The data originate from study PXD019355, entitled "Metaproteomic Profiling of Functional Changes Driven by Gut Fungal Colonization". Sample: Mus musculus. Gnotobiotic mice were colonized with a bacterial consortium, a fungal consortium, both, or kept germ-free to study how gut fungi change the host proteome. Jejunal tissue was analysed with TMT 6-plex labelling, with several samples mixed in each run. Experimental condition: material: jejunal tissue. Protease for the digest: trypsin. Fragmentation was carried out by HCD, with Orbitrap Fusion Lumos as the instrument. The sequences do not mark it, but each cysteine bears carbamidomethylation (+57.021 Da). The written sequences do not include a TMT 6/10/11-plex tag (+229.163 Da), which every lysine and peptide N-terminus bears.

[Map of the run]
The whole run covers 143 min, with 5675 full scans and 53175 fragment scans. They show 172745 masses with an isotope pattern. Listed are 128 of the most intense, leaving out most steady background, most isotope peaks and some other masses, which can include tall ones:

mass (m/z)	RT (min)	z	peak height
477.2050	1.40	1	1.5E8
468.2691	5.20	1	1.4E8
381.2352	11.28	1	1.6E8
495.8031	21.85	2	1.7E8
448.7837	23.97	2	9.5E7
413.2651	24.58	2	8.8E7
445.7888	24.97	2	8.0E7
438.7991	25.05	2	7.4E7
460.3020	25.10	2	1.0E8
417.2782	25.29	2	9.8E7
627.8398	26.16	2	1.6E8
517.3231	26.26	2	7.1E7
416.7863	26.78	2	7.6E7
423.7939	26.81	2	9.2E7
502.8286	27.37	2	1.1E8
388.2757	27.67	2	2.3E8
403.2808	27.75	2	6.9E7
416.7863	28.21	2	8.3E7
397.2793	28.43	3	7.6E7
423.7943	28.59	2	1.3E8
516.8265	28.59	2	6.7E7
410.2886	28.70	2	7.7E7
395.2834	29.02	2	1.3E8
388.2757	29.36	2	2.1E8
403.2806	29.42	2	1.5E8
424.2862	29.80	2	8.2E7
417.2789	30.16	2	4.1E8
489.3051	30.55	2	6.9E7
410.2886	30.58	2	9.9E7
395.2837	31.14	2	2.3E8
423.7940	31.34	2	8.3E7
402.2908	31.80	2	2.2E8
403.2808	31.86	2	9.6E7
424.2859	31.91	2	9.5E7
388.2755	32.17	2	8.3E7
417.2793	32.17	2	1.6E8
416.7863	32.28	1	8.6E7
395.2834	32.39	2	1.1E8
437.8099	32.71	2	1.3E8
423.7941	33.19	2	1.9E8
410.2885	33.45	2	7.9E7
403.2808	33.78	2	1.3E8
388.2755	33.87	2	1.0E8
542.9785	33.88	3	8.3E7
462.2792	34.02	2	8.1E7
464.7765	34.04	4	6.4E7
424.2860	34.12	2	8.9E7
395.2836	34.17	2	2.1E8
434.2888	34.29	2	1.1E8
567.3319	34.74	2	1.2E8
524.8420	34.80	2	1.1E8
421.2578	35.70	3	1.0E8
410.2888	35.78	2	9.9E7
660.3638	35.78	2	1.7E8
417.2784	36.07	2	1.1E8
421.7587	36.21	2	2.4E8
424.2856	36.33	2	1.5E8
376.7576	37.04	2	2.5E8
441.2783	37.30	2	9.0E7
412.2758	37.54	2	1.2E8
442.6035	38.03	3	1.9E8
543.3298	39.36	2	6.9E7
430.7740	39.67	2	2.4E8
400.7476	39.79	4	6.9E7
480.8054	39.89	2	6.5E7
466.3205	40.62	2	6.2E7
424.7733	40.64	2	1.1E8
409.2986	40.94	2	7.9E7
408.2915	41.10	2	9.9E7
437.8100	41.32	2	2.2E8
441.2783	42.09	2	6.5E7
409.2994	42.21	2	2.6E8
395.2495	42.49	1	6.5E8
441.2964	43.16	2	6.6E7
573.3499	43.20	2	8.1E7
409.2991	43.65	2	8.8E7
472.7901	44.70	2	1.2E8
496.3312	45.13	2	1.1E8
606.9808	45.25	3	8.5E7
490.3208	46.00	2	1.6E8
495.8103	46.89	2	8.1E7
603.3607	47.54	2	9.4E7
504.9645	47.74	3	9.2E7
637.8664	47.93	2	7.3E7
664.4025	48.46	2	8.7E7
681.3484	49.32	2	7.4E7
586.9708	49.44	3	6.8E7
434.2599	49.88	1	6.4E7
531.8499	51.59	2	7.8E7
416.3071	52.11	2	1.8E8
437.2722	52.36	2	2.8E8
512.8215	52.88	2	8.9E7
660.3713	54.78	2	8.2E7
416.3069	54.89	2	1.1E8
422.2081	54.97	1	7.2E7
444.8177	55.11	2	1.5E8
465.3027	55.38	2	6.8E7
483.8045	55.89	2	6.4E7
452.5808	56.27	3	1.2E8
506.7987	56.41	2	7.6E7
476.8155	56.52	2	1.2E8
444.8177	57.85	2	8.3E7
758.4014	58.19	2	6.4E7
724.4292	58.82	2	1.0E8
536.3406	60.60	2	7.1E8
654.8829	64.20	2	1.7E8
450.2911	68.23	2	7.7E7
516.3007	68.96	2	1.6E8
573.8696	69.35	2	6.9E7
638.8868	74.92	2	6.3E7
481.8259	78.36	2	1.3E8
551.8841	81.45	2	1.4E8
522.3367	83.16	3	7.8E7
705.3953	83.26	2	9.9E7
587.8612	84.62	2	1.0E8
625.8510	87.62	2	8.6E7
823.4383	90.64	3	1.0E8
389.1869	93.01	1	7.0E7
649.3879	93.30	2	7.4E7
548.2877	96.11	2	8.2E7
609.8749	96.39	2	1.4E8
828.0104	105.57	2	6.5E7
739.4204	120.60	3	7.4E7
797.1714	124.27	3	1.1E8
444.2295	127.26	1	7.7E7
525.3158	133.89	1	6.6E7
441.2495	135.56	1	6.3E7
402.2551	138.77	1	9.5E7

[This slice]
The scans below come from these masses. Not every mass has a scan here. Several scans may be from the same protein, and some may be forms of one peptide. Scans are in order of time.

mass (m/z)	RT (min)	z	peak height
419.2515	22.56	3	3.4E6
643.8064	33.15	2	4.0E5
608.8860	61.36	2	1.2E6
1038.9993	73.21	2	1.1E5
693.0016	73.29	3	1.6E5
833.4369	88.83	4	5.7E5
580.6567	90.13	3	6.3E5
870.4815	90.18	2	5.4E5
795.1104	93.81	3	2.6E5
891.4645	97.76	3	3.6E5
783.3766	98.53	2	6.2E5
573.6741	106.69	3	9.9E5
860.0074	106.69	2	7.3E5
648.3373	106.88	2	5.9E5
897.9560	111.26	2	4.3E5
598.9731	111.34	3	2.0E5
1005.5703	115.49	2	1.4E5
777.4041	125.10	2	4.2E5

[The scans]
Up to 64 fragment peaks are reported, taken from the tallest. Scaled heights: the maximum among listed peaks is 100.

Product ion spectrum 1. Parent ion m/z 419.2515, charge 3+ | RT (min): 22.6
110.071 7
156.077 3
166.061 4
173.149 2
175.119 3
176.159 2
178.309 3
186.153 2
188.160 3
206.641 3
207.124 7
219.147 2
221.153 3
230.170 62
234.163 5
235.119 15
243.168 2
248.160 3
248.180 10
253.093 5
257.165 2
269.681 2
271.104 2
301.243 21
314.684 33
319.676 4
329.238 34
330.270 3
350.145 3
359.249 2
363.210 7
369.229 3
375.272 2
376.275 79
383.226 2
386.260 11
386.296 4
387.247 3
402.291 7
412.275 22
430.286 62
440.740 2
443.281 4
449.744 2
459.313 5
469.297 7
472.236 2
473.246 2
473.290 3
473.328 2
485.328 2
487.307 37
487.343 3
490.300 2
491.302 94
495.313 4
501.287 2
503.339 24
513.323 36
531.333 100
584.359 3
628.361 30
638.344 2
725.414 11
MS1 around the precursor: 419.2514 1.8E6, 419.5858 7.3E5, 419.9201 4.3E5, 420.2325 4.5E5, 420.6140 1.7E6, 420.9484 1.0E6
Plausible peptides:
#1 VTTPHDK	confident
Explained peaks:
imm H 110.071
internal-PH-CO 207.124
intact tag 230.170
internal-PH 235.119
internal-HD 253.093
a1+ 301.243
y3++ 314.684
b1+ 329.238
internal-PHD 350.145
y1-NH3+ 359.249
y4++ 363.210
y1+ 376.275
b5++ 383.226
a2+ 402.291
b2-H2O+ 412.275
b2+ 430.286
b6++ 440.740
y2-H2O+ 473.290
y2+ 491.302
a3+ 503.339
b3-H2O+ 513.323
b3+ 531.333
y3+ 628.361
y4+ 725.414

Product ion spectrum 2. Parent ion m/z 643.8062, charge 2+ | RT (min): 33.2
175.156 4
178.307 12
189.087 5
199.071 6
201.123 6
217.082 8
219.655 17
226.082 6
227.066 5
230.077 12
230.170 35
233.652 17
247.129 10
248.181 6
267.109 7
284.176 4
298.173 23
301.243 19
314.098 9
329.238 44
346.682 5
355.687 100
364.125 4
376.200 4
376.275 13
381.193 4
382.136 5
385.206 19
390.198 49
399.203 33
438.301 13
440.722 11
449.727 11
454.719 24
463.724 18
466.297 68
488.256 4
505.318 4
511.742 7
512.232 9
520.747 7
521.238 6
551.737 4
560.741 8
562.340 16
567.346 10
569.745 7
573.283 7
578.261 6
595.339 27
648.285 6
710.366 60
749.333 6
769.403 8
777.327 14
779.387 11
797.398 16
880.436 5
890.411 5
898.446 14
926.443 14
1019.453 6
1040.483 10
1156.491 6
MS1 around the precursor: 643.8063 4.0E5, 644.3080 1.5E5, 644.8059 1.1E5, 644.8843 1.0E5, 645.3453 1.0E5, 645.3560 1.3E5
Plausible peptides:
#1 VHEDSENDL	confident
Explained peaks:
internal-SE-CO 189.087
internal-SE-H2O 199.071
internal-SE 217.082
internal-ND 230.077
intact tag 230.170
y2+ 247.129
internal-HE 267.109
a1+ 301.243
b1+ 329.238
b4-H2O++ 346.682
b4++ 355.687
internal-HED-H2O 364.125
internal-HED 382.136
b5-H2O++ 390.198
b5++ 399.203
a2+ 438.301
b6-H2O++ 454.719
b6++ 463.724
b2+ 466.297
b7-H2O++ 511.742
b7-NH3++ 512.232
b7++ 520.747
a3+ 567.346
b8-NH3++ 569.745
b8++ 578.261
b3+ 595.339
b4+ 710.366
a5+ 769.403
b5-H2O+ 779.387
b5+ 797.398
a6+ 898.446
b6+ 926.443
b7+ 1040.483

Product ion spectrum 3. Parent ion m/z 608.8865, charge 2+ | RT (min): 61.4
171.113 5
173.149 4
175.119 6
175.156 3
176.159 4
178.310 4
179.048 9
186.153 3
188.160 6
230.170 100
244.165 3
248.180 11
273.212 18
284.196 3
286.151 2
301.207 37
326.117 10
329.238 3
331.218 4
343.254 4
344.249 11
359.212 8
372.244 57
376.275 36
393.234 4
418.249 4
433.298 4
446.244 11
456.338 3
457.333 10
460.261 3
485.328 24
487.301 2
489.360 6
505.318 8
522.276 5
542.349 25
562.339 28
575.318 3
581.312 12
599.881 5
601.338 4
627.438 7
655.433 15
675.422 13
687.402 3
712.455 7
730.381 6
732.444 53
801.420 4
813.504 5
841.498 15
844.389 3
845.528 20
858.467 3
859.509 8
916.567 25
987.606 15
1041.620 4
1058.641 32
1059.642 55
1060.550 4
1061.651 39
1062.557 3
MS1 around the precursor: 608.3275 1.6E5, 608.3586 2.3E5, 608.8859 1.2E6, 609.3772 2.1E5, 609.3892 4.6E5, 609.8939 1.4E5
Plausible peptides:
#1 AAIGLGEK	confident
Explained peaks:
internal-IG 171.113
intact tag 230.170
a1+ 273.212
internal-IGL 284.196
b1+ 301.207
a2+ 344.249
b2+ 372.244
y1+ 376.275
a3+ 457.333
b3+ 485.328
y2+ 505.318
b4+ 542.349
y3+ 562.339
parent-H2O++ 599.881
a5+ 627.438
b5+ 655.433
y4+ 675.422
b6+ 712.455
y5+ 732.444
a7+ 813.504
b7+ 841.498
y6+ 845.528
y7+ 916.567

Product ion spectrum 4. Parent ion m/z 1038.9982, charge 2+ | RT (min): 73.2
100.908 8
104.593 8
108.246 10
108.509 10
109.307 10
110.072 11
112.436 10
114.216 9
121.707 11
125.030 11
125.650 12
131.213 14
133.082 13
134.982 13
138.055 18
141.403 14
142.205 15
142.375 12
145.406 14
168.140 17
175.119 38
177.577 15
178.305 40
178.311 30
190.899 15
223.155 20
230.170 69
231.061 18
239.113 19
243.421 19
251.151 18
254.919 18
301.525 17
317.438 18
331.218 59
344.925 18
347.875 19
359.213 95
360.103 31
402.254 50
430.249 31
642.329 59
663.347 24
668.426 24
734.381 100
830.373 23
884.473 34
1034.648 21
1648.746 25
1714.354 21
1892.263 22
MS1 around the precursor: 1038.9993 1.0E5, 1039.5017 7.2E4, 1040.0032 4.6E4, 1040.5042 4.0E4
Plausible peptides:
#1 EAPDLQEESDAPLYDR	probable
Explained peaks:
y1+ 175.119
intact tag 230.170
a1+ 331.218
b1+ 359.213
a2+ 402.254
b2+ 430.249
b4+ 642.329
y5+ 663.347
y6+ 734.381

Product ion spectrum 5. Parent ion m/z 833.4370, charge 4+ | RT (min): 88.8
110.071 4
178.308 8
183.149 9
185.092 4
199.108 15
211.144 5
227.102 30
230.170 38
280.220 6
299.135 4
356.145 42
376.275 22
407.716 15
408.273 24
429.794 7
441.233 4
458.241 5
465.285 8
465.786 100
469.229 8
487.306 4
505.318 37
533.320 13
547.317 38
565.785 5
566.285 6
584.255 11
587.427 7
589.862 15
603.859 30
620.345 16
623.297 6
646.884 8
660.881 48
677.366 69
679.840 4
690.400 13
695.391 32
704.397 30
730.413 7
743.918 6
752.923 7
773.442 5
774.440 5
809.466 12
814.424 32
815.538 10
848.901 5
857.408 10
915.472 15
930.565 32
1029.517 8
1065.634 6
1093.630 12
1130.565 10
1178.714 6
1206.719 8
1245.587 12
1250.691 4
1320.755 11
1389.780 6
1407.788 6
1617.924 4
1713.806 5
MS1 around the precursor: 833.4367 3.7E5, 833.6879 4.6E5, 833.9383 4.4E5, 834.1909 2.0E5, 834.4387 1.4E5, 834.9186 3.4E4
Plausible peptides:
#1 KLDDYLNSPLPEEIDTNTHGDEK	confident
Explained peaks:
imm H 110.071
internal-PL-CO 183.149
internal-SP 185.092
internal-PE-CO 199.108
internal-PL 211.144
internal-PE 227.102
intact tag 230.170
internal-NSP 299.135
internal-PEE 356.145
y1+ 376.275
y5++ 407.716
b3++ 408.273
y6++ 458.241
b4++ 465.786
internal-LPEE 469.229
y2-H2O+ 487.306
y2+ 505.318
b5++ 547.317
y8++ 565.785
internal-PLPEE 566.285
internal-PEEID 584.255
b1+ 587.427
b6++ 603.859
y3+ 620.345
y9++ 623.297
b7++ 660.881
y4+ 677.366
y10++ 679.840
b8-H2O++ 695.391
b8++ 704.397
b9-H2O++ 743.918
b9++ 752.923
b10++ 809.466
y5+ 814.424
b3+ 815.538
y13-NH3++ 848.901
y13++ 857.408
y6+ 915.472
b4+ 930.565
y7+ 1029.517
a5+ 1065.634
b5+ 1093.630
y8+ 1130.565
a6+ 1178.714
b6+ 1206.719
y9+ 1245.587
b7+ 1320.755
b8-H2O+ 1389.780
b8+ 1407.788
b10+ 1617.924
y13+ 1713.806

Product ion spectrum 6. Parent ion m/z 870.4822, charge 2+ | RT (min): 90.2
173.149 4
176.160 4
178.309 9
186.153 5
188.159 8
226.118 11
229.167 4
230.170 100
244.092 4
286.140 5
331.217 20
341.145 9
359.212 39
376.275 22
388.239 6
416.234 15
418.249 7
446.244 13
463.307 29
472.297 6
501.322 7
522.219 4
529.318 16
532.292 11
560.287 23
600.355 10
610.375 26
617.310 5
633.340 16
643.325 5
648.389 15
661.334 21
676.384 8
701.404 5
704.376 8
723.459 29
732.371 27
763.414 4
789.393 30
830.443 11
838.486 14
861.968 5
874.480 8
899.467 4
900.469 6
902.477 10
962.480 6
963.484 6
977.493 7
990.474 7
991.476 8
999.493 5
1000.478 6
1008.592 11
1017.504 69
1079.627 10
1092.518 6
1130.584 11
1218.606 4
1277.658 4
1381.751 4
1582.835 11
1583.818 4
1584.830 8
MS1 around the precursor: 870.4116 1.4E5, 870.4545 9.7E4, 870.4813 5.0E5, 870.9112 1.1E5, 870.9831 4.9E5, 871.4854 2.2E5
Plausible peptides:
#1 ESNTAGIDIFSK	confident
Explained peaks:
intact tag 230.170
internal-GID 286.140
a1+ 331.217
b1+ 359.212
y1+ 376.275
a2+ 418.249
b2+ 446.244
y2+ 463.307
a3+ 532.292
b3+ 560.287
y3+ 610.375
a4+ 633.340
b4-H2O+ 643.325
b4+ 661.334
a5+ 704.376
y4+ 723.459
b5+ 732.371
b6+ 789.393
y5+ 838.486
parent-NH3++ 861.968
a7+ 874.480
b7+ 902.477
b8-H2O+ 999.493
b8-NH3+ 1000.478
y7+ 1008.592
b8+ 1017.504
y8+ 1079.627
b9+ 1130.584
b10+ 1277.658
y11+ 1381.751
Likely interfering peptide: GELFWDDGQSK [z=2] - b2+ 416.234, b3+ 529.318, y4+ 648.389, b4+ 676.384, y5+ 763.414, b6+ 977.493, b7+ 1092.518

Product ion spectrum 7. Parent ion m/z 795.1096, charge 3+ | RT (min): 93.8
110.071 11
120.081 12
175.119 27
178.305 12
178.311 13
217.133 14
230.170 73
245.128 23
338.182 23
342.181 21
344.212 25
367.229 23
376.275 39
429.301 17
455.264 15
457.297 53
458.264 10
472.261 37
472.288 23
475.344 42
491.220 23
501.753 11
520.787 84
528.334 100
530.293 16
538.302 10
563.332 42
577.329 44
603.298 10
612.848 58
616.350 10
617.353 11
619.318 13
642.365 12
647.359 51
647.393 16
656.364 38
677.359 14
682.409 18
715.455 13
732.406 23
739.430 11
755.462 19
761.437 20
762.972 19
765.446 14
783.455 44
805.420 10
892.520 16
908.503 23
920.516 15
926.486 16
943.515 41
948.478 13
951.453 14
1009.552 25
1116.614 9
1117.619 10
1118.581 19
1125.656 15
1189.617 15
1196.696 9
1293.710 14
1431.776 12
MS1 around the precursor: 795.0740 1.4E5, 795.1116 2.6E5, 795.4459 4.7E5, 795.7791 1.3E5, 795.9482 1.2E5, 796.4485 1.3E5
Plausible peptides:
#1 NLAPGTHPPFLTFNGDVK	confident
Explained peaks:
imm H 110.071
imm F 120.081
intact tag 230.170
internal-PPF 342.181
b1+ 344.212
y1+ 376.275
a2+ 429.301
internal-PPFL 455.264
b2+ 457.297
y2+ 475.344
b3+ 528.334
y4+ 647.393
b5+ 682.409
y11++ 732.406
a6+ 755.462
y5+ 761.437
b6-H2O+ 765.446
b6+ 783.455
a7+ 892.520
y6+ 908.503
b7+ 920.516
y7+ 1009.552

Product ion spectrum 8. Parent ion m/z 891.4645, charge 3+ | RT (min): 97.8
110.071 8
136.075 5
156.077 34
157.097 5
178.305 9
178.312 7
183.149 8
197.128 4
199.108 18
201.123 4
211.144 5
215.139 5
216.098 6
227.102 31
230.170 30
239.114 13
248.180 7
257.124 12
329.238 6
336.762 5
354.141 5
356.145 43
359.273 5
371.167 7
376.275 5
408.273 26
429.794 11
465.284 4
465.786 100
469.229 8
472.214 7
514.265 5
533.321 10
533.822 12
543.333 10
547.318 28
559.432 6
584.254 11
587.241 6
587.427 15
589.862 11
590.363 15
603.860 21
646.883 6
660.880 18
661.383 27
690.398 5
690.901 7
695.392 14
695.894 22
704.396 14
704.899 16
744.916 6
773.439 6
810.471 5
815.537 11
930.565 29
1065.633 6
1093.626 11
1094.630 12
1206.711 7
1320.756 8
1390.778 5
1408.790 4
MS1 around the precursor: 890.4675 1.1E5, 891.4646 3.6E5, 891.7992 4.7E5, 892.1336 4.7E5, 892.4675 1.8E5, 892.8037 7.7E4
Relative to scan 5, the neutral mass is about 658.35 Da lighter. Recurring here: scan 5's b4++, b5+, b5++, b6+, b6++, b7+, b7++ and b8++. Moved by the same mass: scan 5's y5+ to 156.077 (y1+ here), y6+ to 257.124 (y2+ here), y7+ to 371.167 (y3+ here), y8+ to 472.214 (y4+ here), y9+ to 587.241 (y5+ here).
Plausible peptides:
#1 KLDDYLNSPLPEEIDTNTH	confident
Explained peaks:
imm H 110.071
imm Y 136.075
y1+ 156.077
internal-PL-CO 183.149
internal-PE-CO 199.108
internal-PL 211.144
internal-TN 216.098
internal-PE 227.102
intact tag 230.170
y2-H2O+ 239.114
y2+ 257.124
y3-NH3+ 354.141
internal-PEE 356.145
y3+ 371.167
b3++ 408.273
b4++ 465.786
internal-LPEE 469.229
y4+ 472.214
b5++ 547.318
a1+ 559.432
internal-PEEID 584.254
y5+ 587.241
b1+ 587.427
b6++ 603.860
b7++ 660.880
b7++ isotope 661.383
b8-H2O++ 695.392
b8-H2O++ isotope 695.894
b8++ 704.396
b8++ isotope 704.899
b3+ 815.537
b4+ 930.565
a5+ 1065.633
b5+ 1093.626
b5+ isotope 1094.630
b6+ 1206.711
b7+ 1320.756

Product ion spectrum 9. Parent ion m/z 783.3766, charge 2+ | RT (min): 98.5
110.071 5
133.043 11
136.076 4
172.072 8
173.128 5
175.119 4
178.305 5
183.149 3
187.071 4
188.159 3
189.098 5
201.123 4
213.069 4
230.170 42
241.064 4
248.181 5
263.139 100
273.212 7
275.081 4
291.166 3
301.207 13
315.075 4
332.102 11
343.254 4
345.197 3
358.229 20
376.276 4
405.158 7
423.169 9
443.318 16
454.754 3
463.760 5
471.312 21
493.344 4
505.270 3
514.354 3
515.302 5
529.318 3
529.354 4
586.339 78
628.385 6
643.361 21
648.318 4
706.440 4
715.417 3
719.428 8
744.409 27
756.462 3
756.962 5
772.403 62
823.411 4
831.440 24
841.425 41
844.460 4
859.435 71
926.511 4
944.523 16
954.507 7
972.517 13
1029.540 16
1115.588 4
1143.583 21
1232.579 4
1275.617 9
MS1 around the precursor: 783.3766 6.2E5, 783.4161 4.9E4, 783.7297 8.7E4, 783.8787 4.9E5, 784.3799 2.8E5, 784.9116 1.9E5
Plausible peptides:
#1 AGIDGESIGNCPF	confident
Explained peaks:
imm C(cam) 133.043
internal-GN 172.072
internal-SI-CO 173.128
internal-GE 187.071
internal-SI 201.123
intact tag 230.170
y2+ 263.139
a1+ 273.212
internal-NC 275.081
b1+ 301.207
internal-GNC 332.102
b2+ 358.229
y3-H2O+ 405.158
y3+ 423.169
a3+ 443.318
b3+ 471.312
b4+ 586.339
b5+ 643.361
a6+ 744.409
b6+ 772.403
a7+ 831.440
b7-H2O+ 841.425
b7+ 859.435
a8+ 944.523
b8-H2O+ 954.507
b8+ 972.517
b9+ 1029.540
a10+ 1115.588
b10+ 1143.583

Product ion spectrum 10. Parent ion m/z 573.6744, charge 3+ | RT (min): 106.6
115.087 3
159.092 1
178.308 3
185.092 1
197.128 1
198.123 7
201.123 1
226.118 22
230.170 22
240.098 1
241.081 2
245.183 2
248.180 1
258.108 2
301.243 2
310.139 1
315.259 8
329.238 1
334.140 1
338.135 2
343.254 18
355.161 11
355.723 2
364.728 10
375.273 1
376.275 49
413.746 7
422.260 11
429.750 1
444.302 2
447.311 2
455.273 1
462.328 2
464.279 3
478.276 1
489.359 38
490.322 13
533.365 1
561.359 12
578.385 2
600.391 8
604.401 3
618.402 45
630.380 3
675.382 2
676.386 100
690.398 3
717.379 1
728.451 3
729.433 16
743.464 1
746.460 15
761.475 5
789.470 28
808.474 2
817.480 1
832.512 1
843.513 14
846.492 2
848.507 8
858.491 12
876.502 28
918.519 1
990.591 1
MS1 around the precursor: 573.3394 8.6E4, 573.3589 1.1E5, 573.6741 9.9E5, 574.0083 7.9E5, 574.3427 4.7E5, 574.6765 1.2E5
Plausible peptides:
#1 IFADLSPQEIK	confident
Explained peaks:
internal-SP 185.092
internal-PQ-CO 198.123
internal-LS 201.123
internal-PQ 226.118
intact tag 230.170
internal-QE-H2O 240.098
y2++ 245.183
internal-QE 258.108
a1+ 315.259
internal-FAD 334.140
b1+ 343.254
internal-PQE 355.161
y4-H2O++ 364.728
y1+ 376.275
y5-NH3++ 413.746
y5++ 422.260
a2+ 462.328
y2+ 489.359
b2+ 490.322
a3+ 533.365
b3+ 561.359
y3-H2O+ 600.391
y3+ 618.402
b4+ 676.386
y4-H2O+ 728.451
y4-NH3+ 729.433
y4+ 746.460
a5+ 761.475
b5+ 789.470
y5+ 843.513
a6+ 848.507
b6-H2O+ 858.491
b6+ 876.502

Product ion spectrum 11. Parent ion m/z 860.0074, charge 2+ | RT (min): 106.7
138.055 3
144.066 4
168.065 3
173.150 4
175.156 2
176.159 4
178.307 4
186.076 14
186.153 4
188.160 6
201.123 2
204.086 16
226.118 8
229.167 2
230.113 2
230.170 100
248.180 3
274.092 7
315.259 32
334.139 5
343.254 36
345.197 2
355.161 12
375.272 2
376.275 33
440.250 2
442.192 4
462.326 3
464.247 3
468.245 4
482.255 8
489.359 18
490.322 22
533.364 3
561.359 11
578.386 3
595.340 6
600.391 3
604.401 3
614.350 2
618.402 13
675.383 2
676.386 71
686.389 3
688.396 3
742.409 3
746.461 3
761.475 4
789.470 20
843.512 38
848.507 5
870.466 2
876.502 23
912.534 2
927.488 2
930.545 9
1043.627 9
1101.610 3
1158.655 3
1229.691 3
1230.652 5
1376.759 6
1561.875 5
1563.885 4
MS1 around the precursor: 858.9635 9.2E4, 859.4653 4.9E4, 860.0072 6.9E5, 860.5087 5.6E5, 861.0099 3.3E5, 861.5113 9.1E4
The same neutral mass as scan 10, in a different charge state and at about the same time. Recurring here: that scan's b4+, b5+, b6+, y1+, y2+, y3+, y4+ and y5+.
Plausible peptides:
#1 IFADLSPQEIK	confident
Explained peaks:
internal-LS 201.123
internal-PQ 226.118
intact tag 230.170
a1+ 315.259
internal-FAD 334.139
b1+ 343.254
internal-PQE 355.161
y1+ 376.275
internal-SPQE 442.192
a2+ 462.326
internal-PQEI 468.245
y2+ 489.359
b2+ 490.322
a3+ 533.364
b3+ 561.359
y3-H2O+ 600.391
y3+ 618.402
b4+ 676.386
y4+ 746.461
a5+ 761.475
b5+ 789.470
y5+ 843.512
a6+ 848.507
b6+ 876.502
y6-H2O+ 912.534
y6+ 930.545
y7+ 1043.627
b8+ 1101.610
y8+ 1158.655
y9+ 1229.691
b9+ 1230.652
y10+ 1376.759

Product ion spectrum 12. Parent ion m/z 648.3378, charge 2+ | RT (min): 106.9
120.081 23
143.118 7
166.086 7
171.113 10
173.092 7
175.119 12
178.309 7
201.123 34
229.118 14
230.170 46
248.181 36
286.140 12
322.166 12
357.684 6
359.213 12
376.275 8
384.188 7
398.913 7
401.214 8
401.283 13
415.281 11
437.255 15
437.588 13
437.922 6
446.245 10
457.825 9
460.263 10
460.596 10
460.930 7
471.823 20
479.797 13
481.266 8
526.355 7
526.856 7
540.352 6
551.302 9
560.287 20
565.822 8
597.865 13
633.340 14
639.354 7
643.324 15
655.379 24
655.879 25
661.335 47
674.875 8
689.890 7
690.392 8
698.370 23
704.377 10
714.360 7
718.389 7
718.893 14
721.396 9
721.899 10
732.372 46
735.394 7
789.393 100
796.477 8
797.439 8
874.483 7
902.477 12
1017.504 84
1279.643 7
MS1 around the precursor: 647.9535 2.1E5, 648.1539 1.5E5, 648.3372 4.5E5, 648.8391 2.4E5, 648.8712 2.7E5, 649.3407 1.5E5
Against scan 6, this peptide measures about 444.29 Da lighter. Shared peaks include that scan's b1+, b2+, b3+, b4+, b5+, b6+, b7+ and b8+. Shifted by that mass: scan 6's y3+ to 166.086 (y1+ here).
Plausible peptides:
#1 ESNTAGIDIF	confident
Explained peaks:
imm F 120.081
y1+ 166.086
intact tag 230.170
internal-GID 286.140
b1+ 359.213
b2+ 446.245
b3+ 560.287
a4+ 633.340
b4-H2O+ 643.324
b4+ 661.335
a5+ 704.377
b5-H2O+ 714.360
b5+ 732.372
b6+ 789.393
a7+ 874.483
b7+ 902.477
b8+ 1017.504

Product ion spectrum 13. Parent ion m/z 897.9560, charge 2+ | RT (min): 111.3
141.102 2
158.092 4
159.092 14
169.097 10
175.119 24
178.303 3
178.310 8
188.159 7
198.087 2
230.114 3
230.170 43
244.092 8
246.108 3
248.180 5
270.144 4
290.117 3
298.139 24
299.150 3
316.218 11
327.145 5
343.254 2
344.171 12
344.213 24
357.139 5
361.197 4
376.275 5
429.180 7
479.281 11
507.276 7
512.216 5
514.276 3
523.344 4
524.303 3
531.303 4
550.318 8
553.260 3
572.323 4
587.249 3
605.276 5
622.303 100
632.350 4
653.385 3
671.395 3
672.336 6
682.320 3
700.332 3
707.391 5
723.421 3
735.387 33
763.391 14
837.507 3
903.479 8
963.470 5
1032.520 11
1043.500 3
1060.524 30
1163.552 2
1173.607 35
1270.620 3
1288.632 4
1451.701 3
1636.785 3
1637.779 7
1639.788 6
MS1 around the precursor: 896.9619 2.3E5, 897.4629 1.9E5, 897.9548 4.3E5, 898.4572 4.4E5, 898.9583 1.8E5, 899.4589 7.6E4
Plausible peptides:
#1 NYDIPAEMTGLWR	confident
Explained peaks:
internal-PA-CO 141.102
y1-NH3+ 158.092
imm W 159.092
internal-PA 169.097
y1+ 175.119
intact tag 230.170
internal-MTG 290.117
internal-PAE 298.139
a1+ 316.218
y2-NH3+ 344.171
b1+ 344.213
y2+ 361.197
internal-PAEM 429.180
a2+ 479.281
b2+ 507.276
y4-NH3+ 514.276
y4+ 531.303
internal-PAEMTG 587.249
b3-NH3+ 605.276
b3+ 622.303
y5+ 632.350
a4+ 707.391
b4+ 735.387
y6+ 763.391
b6+ 903.479
y8+ 963.470
b7+ 1032.520
y9-NH3+ 1043.500
y9+ 1060.524
b8+ 1163.552
y10+ 1173.607
y11-H2O+ 1270.620
y11+ 1288.632
y12+ 1451.701

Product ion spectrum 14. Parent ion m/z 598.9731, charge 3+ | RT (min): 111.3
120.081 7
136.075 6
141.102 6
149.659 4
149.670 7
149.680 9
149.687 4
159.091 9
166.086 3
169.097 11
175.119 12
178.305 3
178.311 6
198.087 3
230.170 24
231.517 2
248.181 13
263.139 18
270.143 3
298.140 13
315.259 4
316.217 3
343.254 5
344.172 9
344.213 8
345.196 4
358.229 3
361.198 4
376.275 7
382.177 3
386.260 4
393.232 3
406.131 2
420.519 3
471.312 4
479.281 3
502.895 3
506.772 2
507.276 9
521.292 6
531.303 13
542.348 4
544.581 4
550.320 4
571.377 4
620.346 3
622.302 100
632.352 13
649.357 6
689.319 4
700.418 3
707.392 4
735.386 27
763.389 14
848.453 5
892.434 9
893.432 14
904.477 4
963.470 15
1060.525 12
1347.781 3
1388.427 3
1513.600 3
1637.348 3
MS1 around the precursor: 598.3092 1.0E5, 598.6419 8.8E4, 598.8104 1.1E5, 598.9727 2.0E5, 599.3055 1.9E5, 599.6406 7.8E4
Same neutral mass as scan 13, in a different charge state and at about the same time. Recurring here: scan 13's b4+, y1+, y2+, y4+, y5+, y6+, y8+ and y9+.
Plausible peptides:
#1 NYDIPAEMTGLWR	confident
Explained peaks:
imm Y 136.075
internal-PA-CO 141.102
imm W 159.091
internal-PA 169.097
y1+ 175.119
intact tag 230.170
internal-PAE 298.140
a1+ 316.217
y2-NH3+ 344.172
b1+ 344.213
y2+ 361.198
a2+ 479.281
b2+ 507.276
y4+ 531.303
b3+ 622.302
y5+ 632.352
a4+ 707.392
b4+ 735.386
y6+ 763.389
y7+ 892.434
y8+ 963.470
y9+ 1060.525

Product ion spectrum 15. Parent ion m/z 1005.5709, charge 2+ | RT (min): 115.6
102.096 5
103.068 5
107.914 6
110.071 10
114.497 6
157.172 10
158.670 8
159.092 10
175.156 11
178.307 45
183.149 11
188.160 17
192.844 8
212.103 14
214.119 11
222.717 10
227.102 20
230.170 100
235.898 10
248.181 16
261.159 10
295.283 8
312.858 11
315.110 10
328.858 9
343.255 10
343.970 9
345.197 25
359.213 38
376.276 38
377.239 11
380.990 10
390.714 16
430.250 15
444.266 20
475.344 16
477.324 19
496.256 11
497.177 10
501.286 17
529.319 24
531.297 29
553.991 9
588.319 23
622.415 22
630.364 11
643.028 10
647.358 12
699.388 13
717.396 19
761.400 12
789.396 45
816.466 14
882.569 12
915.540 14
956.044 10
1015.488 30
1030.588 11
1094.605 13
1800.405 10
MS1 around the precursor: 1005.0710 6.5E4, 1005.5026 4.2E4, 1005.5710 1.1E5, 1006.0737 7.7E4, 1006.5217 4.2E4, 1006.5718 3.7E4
Plausible peptides:
#1 EAASSNPEIFLFVK	confident
Explained peaks:
intact tag 230.170
b1+ 359.213
y1+ 376.276
b2+ 430.250
y2+ 475.344
b3+ 501.286
b4+ 588.319
y3+ 622.415
a6+ 761.400
b6+ 789.396
y5+ 882.569
b8+ 1015.488

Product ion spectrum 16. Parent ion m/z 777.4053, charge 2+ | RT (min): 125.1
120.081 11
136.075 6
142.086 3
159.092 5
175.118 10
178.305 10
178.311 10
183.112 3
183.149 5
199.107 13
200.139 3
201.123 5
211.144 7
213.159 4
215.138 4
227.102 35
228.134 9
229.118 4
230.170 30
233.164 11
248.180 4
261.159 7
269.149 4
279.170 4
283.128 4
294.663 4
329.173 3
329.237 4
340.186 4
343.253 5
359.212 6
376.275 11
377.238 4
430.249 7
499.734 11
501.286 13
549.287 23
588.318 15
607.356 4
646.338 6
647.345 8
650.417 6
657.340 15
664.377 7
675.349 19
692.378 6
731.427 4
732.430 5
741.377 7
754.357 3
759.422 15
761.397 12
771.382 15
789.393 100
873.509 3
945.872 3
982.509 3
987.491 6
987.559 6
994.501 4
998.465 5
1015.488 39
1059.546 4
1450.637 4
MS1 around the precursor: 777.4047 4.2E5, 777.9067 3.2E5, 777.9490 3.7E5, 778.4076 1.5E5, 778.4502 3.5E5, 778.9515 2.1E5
Against scan 15, this peptide measures about 456.33 Da lighter. Shared peaks include that scan's b1+, b2+, b3+, b4+, b6+ and b8+.
Plausible peptides:
#1 EAASSNPEIFLF	confident
Explained peaks:
imm F 120.081
intact tag 230.170
y2-H2O+ 261.159
y2+ 279.170
internal-PEI 340.186
b1+ 359.212
b2+ 430.249
b3+ 501.286
b4+ 588.318
b5-H2O+ 657.340
b5+ 675.349
a6+ 761.397
b6-H2O+ 771.382
b6+ 789.393
a8+ 987.491
b8-NH3+ 998.465
b8+ 1015.488

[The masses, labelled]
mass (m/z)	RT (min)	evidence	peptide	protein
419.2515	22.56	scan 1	VTTPHDK	Aoc1
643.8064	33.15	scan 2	VHEDSENDL	Clic5
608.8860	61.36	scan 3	AAIGLGEK	Clic5
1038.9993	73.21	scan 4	EAPDLQEESDAPLYDR	Clic5
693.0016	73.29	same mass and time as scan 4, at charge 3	EAPDLQEESDAPLYDR	Clic5
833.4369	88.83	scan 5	KLDDYLNSPLPEEIDTNTHGDEK	Clic5
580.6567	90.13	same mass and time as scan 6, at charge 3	ESNTAGIDIFSK	Clic5
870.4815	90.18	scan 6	ESNTAGIDIFSK	Clic5
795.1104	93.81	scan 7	NLAPGTHPPFLTFNGDVK	Clic5
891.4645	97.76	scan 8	KLDDYLNSPLPEEIDTNTH	Clic5
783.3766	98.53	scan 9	AGIDGESIGNCPF	Clic5
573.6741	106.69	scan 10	IFADLSPQEIK	Aoc1
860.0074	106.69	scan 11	IFADLSPQEIK	Aoc1
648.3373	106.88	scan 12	ESNTAGIDIF	Clic5
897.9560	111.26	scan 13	NYDIPAEMTGLWR	Clic5
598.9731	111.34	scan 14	NYDIPAEMTGLWR	Clic5
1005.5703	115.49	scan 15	EAASSNPEIFLFVK	Clic5
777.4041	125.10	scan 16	EAASSNPEIFLF	Clic5

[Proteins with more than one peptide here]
- Scans 1, 10 and 11: 2 peptides of Diamine oxidase [copper-containing] (Aoc1, Q8JZQ5). These scans cover residues 23-29 and 32-42 of its 751 residues.
- Scans 2, 3, 4, 5, 6, 7, 8, 9, 12, 13, 14, 15 and 16: 12 peptides of Chloride intracellular channel protein (Clic5, A0A668KLB7). These scans cover residues 19-43, 234-268, 299-316, 344-355, 381-403 and 438-450 of its 485 residues.